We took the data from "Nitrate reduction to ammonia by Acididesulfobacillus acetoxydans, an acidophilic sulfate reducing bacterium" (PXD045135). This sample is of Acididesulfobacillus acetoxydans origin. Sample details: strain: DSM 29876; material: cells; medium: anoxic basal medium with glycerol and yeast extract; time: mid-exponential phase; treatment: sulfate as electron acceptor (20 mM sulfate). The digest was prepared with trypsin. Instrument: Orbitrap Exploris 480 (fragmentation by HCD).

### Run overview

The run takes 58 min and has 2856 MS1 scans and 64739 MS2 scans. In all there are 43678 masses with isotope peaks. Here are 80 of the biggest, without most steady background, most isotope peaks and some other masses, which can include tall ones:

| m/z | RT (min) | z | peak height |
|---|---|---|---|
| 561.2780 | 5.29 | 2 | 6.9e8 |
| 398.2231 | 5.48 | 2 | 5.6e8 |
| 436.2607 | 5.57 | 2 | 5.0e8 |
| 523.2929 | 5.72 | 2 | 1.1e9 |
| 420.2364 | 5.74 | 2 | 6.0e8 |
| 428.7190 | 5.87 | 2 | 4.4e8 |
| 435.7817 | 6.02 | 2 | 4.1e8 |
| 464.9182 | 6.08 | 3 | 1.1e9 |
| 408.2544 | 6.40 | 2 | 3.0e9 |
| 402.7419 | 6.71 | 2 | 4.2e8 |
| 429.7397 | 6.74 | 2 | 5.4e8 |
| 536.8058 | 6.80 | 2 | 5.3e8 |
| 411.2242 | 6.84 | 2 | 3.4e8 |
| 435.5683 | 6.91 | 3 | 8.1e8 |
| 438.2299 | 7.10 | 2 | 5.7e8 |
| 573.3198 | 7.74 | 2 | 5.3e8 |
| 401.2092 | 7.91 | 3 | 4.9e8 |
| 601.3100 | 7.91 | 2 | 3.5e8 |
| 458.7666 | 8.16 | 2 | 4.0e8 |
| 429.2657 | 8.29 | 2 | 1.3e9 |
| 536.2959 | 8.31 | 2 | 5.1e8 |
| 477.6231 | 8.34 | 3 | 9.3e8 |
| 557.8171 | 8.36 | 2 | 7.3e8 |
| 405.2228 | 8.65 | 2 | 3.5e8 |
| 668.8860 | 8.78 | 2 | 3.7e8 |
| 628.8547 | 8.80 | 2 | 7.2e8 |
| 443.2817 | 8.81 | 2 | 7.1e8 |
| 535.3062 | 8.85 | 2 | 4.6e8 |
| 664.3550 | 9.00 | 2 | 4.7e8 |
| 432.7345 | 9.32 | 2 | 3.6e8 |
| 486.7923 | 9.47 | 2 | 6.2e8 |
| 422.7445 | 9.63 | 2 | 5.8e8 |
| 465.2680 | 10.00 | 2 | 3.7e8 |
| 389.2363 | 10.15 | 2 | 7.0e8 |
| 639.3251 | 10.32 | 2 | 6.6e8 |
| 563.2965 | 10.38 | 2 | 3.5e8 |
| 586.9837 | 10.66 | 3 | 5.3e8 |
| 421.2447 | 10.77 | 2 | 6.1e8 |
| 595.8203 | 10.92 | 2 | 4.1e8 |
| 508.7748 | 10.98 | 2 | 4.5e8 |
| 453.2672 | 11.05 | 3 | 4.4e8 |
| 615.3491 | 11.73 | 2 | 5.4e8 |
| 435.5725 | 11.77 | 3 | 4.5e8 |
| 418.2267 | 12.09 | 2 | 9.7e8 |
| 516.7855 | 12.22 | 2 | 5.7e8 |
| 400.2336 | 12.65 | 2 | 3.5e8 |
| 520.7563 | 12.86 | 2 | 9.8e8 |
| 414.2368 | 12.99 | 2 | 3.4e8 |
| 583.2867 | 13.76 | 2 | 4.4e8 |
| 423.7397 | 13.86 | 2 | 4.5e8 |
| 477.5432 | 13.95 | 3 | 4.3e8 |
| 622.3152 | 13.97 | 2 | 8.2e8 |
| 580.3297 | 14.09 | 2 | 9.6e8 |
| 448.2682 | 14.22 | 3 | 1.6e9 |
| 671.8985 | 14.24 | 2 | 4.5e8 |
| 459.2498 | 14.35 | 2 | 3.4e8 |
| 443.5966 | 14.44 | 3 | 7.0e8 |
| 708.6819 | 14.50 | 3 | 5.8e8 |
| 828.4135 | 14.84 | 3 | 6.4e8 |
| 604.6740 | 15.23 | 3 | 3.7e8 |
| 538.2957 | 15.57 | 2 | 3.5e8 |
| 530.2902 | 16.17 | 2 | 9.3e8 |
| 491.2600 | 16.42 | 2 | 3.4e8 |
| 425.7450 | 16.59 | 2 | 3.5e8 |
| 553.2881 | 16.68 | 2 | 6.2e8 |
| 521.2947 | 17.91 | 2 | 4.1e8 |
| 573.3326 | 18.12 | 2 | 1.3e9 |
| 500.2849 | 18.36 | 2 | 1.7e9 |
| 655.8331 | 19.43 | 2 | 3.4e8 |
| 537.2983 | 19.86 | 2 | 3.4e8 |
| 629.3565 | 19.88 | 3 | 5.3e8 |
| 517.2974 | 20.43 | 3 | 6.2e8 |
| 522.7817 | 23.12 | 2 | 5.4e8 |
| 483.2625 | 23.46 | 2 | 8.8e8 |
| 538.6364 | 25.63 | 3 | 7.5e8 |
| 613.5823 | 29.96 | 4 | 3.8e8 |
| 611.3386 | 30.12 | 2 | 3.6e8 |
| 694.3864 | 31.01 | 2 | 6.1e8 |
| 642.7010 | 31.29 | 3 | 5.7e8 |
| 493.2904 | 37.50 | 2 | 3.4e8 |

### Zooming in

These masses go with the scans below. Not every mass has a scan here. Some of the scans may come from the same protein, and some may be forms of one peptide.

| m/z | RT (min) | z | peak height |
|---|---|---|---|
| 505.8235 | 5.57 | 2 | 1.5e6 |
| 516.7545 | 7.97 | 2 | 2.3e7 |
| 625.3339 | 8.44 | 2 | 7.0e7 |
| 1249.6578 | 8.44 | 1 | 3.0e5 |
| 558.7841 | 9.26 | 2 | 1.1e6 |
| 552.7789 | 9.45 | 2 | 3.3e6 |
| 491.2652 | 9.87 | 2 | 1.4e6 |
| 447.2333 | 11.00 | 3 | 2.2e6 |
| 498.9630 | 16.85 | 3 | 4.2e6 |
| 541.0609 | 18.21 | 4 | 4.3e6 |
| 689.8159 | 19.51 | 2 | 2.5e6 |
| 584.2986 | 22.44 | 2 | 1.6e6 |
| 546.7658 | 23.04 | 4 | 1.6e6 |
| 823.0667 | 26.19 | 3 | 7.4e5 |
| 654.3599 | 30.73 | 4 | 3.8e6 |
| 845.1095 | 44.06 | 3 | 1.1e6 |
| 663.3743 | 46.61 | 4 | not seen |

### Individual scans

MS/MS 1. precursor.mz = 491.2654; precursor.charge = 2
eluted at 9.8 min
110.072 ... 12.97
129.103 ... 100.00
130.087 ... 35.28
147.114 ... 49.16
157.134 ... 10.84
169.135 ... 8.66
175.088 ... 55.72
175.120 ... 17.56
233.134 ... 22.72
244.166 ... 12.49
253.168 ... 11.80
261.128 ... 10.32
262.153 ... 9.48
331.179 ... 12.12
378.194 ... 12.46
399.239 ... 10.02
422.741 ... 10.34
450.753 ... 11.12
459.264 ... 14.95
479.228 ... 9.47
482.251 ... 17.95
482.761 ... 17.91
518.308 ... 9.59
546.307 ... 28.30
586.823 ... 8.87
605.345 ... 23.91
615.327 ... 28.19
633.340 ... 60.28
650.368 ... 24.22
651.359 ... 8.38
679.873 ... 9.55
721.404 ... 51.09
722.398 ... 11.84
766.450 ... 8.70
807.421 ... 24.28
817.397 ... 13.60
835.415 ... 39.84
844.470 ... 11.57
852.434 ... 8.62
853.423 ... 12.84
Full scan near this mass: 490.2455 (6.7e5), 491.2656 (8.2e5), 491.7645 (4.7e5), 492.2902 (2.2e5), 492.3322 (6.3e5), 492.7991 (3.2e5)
Best candidate: M[Oxidation]LAEFRAK (90%)
Peaks accounted for:
y1-H2O 129.10
y5-NH3 633.34
y6 721.40
y1 147.11
b7 835.42
y1-NH3 130.09
a7 807.42
y5 650.37
a2 233.13
p-CH4SO^2+ 459.26
b7-H2O 817.40
b2 261.13

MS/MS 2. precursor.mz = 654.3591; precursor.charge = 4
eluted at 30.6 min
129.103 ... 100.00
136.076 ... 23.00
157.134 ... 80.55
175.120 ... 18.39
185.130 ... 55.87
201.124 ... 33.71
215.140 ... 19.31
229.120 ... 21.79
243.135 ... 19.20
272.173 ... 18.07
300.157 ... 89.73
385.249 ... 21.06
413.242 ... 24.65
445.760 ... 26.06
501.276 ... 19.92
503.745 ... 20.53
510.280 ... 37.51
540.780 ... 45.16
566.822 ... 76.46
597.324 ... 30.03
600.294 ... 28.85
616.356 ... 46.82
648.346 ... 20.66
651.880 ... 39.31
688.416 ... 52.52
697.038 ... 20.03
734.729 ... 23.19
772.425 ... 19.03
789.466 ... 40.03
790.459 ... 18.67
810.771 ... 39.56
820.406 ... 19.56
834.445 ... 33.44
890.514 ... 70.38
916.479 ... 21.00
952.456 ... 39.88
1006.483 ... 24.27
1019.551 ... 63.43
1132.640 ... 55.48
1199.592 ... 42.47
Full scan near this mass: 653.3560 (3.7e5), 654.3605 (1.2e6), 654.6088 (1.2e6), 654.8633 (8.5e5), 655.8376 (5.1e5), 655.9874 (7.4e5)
Best candidate: IADLIEKDGEDLAVLETTGTGKGLR (99%)
Peaks accounted for:
b3 300.16
a2 157.13
y11^2+ 566.82
y9 890.51
y10 1019.55
b2 185.13
y11 1132.64
y7 688.42
y12^2+ 616.36
b11 1199.59
y8 789.47
y23^3+ 810.77
y13^2+ 651.88
y10^2+ 510.28
DL-CO internal 201.12
y24^3+ 834.45
b11^2+ 600.29
y9^2+ 445.76
b4 413.24
y21^3+ 734.73
DL internal 229.12
a4 385.25
y18^2+ 916.48
y20^3+ 697.04
y10-H2O^2+ 501.28
IE-CO internal 215.14
IE internal 243.14
y22^3+ 772.43
y1 175.12

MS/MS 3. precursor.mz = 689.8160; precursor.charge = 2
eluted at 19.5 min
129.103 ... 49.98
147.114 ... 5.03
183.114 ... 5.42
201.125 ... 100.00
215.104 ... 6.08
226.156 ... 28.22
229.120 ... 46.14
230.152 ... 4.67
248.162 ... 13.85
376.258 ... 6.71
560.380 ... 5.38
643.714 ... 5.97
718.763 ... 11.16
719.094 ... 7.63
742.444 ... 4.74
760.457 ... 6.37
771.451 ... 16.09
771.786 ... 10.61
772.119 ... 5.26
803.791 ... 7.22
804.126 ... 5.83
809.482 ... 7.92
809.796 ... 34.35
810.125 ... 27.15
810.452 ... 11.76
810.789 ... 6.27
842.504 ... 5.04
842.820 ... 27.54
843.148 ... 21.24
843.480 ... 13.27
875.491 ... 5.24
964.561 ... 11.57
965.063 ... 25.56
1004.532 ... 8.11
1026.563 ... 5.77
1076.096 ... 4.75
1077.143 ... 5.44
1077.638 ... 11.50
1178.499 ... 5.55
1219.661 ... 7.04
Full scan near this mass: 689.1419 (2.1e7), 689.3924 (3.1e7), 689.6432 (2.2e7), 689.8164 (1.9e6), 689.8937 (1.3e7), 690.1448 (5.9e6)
Best candidate: VTDEELEQMER (60%)
Peaks accounted for:
b2 201.13
y9 1178.50
b2-H2O 183.11

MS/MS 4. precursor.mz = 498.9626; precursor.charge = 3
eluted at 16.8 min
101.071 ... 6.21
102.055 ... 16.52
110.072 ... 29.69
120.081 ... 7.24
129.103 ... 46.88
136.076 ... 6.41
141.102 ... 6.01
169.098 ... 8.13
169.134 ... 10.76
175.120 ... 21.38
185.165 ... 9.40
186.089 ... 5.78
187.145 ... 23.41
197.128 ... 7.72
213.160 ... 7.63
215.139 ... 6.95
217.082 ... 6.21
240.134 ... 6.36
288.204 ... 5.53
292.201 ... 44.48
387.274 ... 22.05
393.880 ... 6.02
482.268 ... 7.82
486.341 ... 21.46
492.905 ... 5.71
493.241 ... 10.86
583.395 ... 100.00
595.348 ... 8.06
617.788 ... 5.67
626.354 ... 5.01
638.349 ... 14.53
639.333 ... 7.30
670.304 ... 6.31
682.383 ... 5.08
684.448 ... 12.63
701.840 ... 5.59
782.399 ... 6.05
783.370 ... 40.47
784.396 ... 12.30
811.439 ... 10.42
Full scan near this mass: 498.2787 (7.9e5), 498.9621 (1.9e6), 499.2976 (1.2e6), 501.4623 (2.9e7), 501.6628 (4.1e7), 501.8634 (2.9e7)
Best candidate: GQKPALSETPVVIR (99%)
Peaks accounted for:
y5 583.40
y5^2+ 292.20
y3 387.27
y4 486.34
y1 175.12
imm. E 102.06
y6 684.45
PV-CO internal 169.13
b8 811.44
VI-CO internal 185.17
PA internal 169.10
b6 595.35
b5 482.27
PV internal 197.13
VI internal 213.16
SE internal 217.08
imm. Q 101.07
PA-CO internal 141.10
b2 186.09
y2 288.20
b7 682.38

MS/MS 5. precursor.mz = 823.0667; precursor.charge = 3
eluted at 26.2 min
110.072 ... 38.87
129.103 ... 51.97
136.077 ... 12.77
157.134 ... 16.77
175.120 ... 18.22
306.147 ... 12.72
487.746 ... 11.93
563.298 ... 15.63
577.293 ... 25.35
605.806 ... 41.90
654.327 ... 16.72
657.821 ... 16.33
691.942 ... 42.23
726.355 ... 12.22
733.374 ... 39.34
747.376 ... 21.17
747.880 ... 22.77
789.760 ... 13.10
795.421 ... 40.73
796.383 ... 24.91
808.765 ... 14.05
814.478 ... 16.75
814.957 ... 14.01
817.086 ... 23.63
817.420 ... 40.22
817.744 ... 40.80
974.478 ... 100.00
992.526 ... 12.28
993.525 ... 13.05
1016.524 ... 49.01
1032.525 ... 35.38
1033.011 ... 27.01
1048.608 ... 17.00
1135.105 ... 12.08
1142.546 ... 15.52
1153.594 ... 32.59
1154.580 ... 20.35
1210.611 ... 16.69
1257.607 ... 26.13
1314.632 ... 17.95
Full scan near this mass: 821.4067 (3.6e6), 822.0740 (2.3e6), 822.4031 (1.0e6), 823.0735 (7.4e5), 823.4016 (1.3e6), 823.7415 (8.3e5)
Best candidate: AIAAAREAFDHGPWPNMQVTER (90%)
Peaks accounted for:
y8 974.48
b10 1016.52
b12^2+ 605.81
p-H2O^3+ isotope 817.42
imm. H 110.07
b11 1153.59
y10 1257.61
b11^2+ 577.29
p-H2O^3+ 817.09
b14^2+ isotope 747.88
b14^2+ 747.38
y1 175.12
y11 1314.63
a2 157.13
b13^2+ 654.33
b12 1210.61
y11^2+ 657.82
y9-H2O 1142.55
y12^2+ 726.36
y8^2+ 487.75

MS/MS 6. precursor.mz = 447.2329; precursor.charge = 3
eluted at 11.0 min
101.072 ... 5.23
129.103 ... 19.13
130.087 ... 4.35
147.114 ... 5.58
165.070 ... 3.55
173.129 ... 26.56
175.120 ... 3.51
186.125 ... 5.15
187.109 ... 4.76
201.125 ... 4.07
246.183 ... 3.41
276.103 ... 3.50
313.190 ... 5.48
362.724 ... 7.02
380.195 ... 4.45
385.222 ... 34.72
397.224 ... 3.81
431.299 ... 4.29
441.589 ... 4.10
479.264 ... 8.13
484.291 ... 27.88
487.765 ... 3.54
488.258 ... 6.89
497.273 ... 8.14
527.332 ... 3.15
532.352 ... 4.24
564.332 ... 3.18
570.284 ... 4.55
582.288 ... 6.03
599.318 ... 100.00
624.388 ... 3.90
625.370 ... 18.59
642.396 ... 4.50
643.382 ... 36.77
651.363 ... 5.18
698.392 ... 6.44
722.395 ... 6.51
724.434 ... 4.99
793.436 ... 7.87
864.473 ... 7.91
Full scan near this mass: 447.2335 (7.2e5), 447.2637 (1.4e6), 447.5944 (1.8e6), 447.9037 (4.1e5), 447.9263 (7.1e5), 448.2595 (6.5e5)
Best candidate: SIM[Oxidation]QAAASNFKR (99%)
Peaks accounted for:
a2 173.13
y8 864.47
y7 793.44
y9-NH3^2+ 488.26
y6 722.40
imm. Q 101.07
y5 651.36
y10^2+ 570.28
b2 201.13
y7^2+ 397.22
y9-H2O^2+ 487.77
y1 175.12
y4 564.33

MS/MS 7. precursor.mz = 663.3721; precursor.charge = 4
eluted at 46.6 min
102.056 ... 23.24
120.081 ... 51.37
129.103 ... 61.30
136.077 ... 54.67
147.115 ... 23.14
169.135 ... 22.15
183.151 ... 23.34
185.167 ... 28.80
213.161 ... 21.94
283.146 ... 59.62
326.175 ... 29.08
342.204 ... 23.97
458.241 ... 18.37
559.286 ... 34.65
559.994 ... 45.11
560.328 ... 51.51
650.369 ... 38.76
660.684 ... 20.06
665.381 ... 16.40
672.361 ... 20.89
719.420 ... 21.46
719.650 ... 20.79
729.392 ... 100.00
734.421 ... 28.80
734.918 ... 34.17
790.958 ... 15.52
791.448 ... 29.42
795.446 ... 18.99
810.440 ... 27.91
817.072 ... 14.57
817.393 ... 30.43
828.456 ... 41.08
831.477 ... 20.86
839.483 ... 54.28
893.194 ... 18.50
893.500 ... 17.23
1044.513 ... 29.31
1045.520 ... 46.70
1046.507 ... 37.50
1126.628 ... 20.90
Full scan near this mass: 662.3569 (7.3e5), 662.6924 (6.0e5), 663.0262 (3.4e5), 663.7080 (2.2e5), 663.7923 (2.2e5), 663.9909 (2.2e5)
Best candidate: none found

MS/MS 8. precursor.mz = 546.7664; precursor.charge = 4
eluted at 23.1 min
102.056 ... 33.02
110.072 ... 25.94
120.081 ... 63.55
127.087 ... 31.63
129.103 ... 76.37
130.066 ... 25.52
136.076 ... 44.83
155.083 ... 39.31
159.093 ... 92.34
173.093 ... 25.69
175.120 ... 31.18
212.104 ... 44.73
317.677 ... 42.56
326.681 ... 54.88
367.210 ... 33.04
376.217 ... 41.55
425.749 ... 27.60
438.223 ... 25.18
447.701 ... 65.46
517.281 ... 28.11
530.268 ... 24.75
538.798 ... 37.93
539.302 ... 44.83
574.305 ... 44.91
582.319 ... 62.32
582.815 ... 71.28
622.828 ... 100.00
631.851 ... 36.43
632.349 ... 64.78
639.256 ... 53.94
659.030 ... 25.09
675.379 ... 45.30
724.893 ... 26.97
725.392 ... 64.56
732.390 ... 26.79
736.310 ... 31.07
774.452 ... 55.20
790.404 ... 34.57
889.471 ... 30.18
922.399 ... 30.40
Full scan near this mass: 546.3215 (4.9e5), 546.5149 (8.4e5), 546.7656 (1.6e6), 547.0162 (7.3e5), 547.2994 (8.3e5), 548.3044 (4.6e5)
Best candidate: EAFDHGPWPNMQVTERAAK (90%)
Peaks accounted for:
y11^2+ 622.83
imm. W 159.09
y1-H2O 129.10
imm. F 120.08
y7 774.45
b6-H2O 639.26
y6 675.38
y10^2+ 574.31
a1 102.06
b7-H2O 736.31
b8-H2O 922.40
y9^2+ 517.28
imm. H 110.07
a2 173.09

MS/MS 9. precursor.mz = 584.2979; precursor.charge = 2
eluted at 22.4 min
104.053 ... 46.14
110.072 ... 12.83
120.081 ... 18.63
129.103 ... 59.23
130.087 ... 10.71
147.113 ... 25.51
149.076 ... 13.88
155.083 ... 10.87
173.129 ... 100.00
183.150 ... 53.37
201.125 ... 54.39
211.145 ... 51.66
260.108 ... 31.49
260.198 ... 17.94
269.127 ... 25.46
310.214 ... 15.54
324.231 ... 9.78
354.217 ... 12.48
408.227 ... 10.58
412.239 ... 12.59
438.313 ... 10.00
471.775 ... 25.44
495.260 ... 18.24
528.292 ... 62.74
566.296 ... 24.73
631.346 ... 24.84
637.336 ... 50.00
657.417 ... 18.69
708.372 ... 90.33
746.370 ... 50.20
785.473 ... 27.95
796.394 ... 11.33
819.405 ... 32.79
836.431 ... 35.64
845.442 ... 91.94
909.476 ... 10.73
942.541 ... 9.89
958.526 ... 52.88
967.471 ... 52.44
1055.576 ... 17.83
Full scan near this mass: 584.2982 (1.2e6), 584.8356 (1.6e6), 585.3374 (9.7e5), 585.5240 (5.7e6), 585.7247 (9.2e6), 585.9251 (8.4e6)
Best candidate: SIMQAAASNFK (99%)
Peaks accounted for:
a2 173.13
y7 708.37
y1-H2O 129.10
b2 201.13
y9 967.47
y6 637.34
imm. M 104.05
y8 836.43
y8-NH3 819.41
MQ internal 260.11
y1 147.11
y5 566.30
imm. F 120.08
y4 495.26
y1-NH3 130.09
y3 408.23
Probably mixed in: LPIVDAQGDLK, charge 2, m/z 584.84; its peaks: b2 211.15, y2 260.20, b3 324.23, y6 631.35, y7 746.37, y8 845.44, b9 909.48, y9 958.53, y10 1055.58

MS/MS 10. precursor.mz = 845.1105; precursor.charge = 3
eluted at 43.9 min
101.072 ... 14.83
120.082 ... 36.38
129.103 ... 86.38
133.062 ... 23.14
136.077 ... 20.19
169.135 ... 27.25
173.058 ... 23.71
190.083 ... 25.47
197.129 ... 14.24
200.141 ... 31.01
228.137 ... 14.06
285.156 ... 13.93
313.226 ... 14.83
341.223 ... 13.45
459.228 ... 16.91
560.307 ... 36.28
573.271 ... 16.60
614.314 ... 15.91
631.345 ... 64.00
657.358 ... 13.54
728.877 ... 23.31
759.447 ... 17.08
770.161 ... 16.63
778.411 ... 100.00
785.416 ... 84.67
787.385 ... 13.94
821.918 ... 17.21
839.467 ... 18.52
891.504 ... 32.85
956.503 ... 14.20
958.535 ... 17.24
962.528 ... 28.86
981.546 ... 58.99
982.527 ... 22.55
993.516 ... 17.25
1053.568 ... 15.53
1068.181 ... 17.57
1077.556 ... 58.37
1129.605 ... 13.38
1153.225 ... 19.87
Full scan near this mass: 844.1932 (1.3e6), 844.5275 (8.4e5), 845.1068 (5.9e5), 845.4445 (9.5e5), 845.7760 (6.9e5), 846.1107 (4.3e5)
Best candidate: AKIASGEQPVFDNVDALFAKLEGN (99%)
Peaks accounted for:
y7 778.41
b8 785.42
y6 631.35
b10 981.55
y10 1077.56
imm. F 120.08
y5 560.31
y8 891.50
b2 200.14
y9 962.53
PV-CO internal 169.14
y2 190.08
y2-NH3 173.06
b14^2+ 728.88
y1 133.06
b16^2+ 821.92
PVFD internal 459.23
PVFDN internal 573.27
y6-NH3 614.31
imm. Q 101.07
b3 313.23
PV internal 197.13
b7 657.36

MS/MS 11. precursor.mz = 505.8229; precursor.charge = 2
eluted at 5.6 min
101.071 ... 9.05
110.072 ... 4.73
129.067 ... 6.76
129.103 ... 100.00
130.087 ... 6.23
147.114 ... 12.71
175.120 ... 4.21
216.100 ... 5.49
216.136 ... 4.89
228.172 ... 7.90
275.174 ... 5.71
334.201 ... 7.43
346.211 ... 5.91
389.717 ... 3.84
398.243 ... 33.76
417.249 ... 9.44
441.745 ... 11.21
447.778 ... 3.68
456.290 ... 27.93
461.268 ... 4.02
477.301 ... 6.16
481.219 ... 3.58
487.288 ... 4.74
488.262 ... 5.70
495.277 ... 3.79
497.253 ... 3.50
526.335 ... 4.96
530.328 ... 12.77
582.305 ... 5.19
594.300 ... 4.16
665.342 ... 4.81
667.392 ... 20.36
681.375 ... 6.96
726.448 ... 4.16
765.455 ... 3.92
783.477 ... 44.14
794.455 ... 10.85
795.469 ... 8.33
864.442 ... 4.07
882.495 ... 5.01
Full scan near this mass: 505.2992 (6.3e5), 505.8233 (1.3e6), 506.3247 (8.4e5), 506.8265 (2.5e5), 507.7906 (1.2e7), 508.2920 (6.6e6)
Best candidate: VKGSIKPPGK (99%)
Peaks accounted for:
y1-H2O 129.10
y8 783.48
y4 398.24
y9^2+ 456.29
y1 147.11
b2 228.17
y1-NH3 130.09
y5 526.34
y7 726.45
y9-NH3^2+ 447.78

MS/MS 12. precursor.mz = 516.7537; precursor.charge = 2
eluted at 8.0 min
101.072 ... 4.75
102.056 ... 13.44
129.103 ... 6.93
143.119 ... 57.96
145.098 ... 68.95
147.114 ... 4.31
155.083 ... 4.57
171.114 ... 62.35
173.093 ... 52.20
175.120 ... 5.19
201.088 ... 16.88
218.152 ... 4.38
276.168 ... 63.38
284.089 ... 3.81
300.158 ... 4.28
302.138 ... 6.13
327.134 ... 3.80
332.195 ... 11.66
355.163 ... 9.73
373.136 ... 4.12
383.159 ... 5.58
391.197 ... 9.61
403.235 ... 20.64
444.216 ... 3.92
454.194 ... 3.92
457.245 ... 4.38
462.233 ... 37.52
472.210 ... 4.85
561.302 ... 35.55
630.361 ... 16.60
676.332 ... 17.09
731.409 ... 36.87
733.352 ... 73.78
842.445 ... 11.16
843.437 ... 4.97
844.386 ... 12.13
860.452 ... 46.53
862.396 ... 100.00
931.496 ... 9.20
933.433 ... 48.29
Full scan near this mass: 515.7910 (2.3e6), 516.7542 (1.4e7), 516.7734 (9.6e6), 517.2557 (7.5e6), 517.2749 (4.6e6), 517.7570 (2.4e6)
Best candidate: VAEGDVADTR (99%)
Peaks accounted for:
y8 862.40
y7 733.35
y2 276.17
b2 171.11
a2 143.12
y9 933.43
y4 462.23
y5 561.30
y6 676.33
AE internal 201.09
imm. E 102.06
y8-H2O 844.39
y3 391.20
y1 175.12
b5 472.21
b3 300.16
AEGD internal 373.14
b5-H2O 454.19
Probably mixed in: TAETNLANAK, charge 2, m/z 516.77; its peaks: y1 147.11, b2 173.09, y2 218.15, b3 302.14, y3 332.20, y4 403.24, y6 630.36, y7 731.41, y8 860.45, y9 931.50

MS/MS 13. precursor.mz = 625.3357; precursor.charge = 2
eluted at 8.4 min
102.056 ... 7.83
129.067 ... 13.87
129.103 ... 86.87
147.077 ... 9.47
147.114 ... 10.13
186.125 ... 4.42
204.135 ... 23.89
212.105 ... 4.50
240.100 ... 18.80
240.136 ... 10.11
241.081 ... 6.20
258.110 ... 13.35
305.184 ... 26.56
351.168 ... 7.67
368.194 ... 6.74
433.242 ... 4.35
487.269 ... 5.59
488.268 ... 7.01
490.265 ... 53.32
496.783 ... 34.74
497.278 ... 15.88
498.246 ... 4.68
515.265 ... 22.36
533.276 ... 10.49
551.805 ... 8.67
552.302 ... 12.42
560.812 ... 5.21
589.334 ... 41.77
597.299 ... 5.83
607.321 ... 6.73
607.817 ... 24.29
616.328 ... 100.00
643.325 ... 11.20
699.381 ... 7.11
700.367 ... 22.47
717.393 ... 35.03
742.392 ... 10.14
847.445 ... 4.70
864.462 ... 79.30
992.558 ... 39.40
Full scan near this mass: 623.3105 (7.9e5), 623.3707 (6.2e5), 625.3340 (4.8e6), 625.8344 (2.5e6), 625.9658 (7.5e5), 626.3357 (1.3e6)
Best candidate: EQKFQVGQTGK (99%)
Peaks accounted for:
p-H2O^2+ 616.33
y1-H2O 129.10
y8 864.46
y5 490.27
y6 589.33
y9 992.56
y7 717.39
y9^2+ 496.78
y3 305.18
y2 204.14
y7-NH3 700.37
b4-H2O 515.27
b2-H2O 240.10
b2 258.11
y10-NH3^2+ 552.30
b5-H2O 643.33
b4 533.28
b6-H2O 742.39
y1 147.11
y10-H2O^2+ 551.81
a1 102.06
y7-H2O 699.38
y9-NH3^2+ 488.27
b3-H2O 368.19
b2-NH3 241.08
y10^2+ 560.81
y2-H2O 186.13
y4 433.24

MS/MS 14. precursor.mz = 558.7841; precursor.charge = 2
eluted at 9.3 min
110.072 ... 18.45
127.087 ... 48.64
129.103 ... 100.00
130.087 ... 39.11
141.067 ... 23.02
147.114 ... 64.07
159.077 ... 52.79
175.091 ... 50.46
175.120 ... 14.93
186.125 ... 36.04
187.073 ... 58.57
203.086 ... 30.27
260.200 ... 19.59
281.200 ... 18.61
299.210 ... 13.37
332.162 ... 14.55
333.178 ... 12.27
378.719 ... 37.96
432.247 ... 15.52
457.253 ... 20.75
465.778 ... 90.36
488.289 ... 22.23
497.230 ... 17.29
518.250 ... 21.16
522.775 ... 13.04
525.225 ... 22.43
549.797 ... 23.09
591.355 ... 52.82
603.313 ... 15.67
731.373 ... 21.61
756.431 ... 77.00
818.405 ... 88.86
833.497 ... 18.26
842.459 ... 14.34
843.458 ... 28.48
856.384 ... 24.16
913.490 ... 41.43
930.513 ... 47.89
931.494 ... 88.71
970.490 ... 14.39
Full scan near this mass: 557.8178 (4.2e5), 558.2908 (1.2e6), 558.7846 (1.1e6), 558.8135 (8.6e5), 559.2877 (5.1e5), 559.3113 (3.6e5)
Best candidate: GESSPVQVGEK (99%)
Peaks accounted for:
y1-H2O 129.10
y7 756.43
y1 147.11
b2 187.07
a2 159.08
y1-NH3 130.09
y7^2+ 378.72
y8 843.46
y4 432.25
y3 333.18

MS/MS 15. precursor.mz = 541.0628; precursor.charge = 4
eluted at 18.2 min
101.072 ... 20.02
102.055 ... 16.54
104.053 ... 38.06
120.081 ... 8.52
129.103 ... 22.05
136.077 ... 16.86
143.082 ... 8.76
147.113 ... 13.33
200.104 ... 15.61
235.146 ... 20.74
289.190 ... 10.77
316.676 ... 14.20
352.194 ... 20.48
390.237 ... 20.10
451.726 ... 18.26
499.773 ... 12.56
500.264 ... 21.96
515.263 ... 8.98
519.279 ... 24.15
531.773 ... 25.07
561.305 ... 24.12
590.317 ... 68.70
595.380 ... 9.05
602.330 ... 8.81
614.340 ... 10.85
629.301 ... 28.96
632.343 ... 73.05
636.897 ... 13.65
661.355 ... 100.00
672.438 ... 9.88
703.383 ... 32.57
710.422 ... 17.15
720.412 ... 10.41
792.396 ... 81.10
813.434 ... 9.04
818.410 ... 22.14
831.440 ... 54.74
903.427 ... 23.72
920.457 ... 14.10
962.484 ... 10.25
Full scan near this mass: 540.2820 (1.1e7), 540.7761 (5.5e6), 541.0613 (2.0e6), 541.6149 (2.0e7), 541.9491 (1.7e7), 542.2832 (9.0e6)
Best candidate: LLNRKPVLPSATEIENNPR (60%)
Peaks accounted for:
y5 629.30
y4 500.26
b13^2+ 710.42
imm. E 102.06
b12-H2O^2+ 636.90
b11^2+ 595.38

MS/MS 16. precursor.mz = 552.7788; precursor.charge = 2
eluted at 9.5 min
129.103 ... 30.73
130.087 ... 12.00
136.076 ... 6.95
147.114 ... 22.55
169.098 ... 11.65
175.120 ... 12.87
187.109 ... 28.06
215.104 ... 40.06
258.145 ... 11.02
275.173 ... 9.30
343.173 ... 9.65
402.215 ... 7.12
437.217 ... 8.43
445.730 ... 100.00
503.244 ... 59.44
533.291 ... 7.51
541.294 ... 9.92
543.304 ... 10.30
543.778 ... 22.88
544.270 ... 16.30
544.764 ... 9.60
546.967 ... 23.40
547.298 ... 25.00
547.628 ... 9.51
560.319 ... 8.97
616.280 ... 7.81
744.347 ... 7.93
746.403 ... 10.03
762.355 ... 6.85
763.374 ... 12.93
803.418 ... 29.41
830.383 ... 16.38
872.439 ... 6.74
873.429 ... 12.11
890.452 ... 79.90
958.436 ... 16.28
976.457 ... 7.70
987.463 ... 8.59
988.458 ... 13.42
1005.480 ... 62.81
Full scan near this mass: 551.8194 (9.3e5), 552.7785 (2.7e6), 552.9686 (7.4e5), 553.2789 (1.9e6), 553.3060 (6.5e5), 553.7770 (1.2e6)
Best candidate: VDSGWREQK (99%)
Peaks accounted for:
y7^2+ 445.73
y7 890.45
y8 1005.48
y8^2+ 503.24
b2 215.10
y1-H2O 129.10
y6 803.42
a2 187.11
p-H2O^2+ 543.78
y1 147.11
b7 830.38
p-NH3^2+ 544.27
b8 958.44
y8-NH3 988.46
y7-NH3 873.43
y1-NH3 130.09
y2-NH3 258.15
y5 746.40
y2 275.17
y4 560.32
y8-H2O 987.46
y7-NH3^2+ 437.22
y6^2+ 402.22
y7-H2O 872.44

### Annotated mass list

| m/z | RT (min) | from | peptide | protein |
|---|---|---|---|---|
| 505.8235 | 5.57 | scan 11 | VKGSIKPPGK | 4TM region of DNA translocase FtsK/SpoIIIE (A0A8S0XZI9) |
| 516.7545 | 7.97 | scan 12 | VAEGDVADTR | Aldehyde dehydrogenase family (A0A8S0VWA3) |
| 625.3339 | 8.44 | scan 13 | EQKFQVGQTGK | Electron transfer flavoprotein subunit alpha (A0A8S0WVS4) |
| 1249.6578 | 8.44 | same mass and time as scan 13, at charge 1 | EQKFQVGQTGK | Electron transfer flavoprotein subunit alpha (A0A8S0WVS4) |
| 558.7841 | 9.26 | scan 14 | GESSPVQVGEK | 4TM region of DNA translocase FtsK/SpoIIIE (A0A8S0XZI9) |
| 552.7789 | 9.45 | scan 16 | VDSGWREQK | Electron transfer flavoprotein subunit alpha (A0A8S0WVS4) |
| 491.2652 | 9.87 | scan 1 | M[Oxidation]LAEFRAK | Transcriptional regulator, AbrB (A0A8S0XCE1) |
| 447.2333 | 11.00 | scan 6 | SIM[Oxidation]QAAASNFKR | Aldehyde dehydrogenase family (A0A8S0VWA3) |
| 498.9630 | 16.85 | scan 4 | GQKPALSETPVVIR | 4TM region of DNA translocase FtsK/SpoIIIE (A0A8S0XZI9) |
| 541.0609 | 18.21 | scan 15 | LLNRKPVLPSATEIENNPR (uncertain) | rsmH, if the peptide is right |
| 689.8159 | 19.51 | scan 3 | VTDEELEQMER (uncertain) | FCD domain protein (A0A8S0W1U0), if the peptide is right |
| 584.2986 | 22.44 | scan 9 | SIMQAAASNFK | Aldehyde dehydrogenase family (A0A8S0VWA3) |
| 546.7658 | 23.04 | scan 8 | EAFDHGPWPNMQVTERAAK | Aldehyde dehydrogenase family (A0A8S0VWA3) |
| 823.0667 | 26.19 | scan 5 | AIAAAREAFDHGPWPNMQVTER | Aldehyde dehydrogenase family (A0A8S0VWA3) |
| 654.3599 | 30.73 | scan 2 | IADLIEKDGEDLAVLETTGTGKGLR | Aldehyde dehydrogenase family (A0A8S0VWA3) |
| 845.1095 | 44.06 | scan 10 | AKIASGEQPVFDNVDALFAKLEGN | Transcriptional regulator, AbrB (A0A8S0XCE1) |
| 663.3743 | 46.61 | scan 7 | not assigned | - |

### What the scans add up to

- Scans 1 and 10: 2 peptides of Transcriptional regulator, AbrB (DEACI_2905, A0A8S0XCE1). These scans cover residues 1-8 and 63-86 of its 86 residues.
- Scans 2, 5, 6, 8, 9 and 12: 6 peptides of Aldehyde dehydrogenase family (DEACI_1276, A0A8S0VWA3). These scans cover residues 35-44, 46-70, 74-98 and 234-245 of its 488 residues.
- Scans 4, 11 and 14: 3 peptides of 4TM region of DNA translocase FtsK/SpoIIIE (DEACI_0382, A0A8S0XZI9). These scans cover residues 204-214, 234-247 and 291-300 of its 802 residues.
- Scans 13 and 16: 2 peptides of Electron transfer flavoprotein subunit alpha (DEACI_0460, A0A8S0WVS4). These scans cover residues 245-261 of its 329 residues.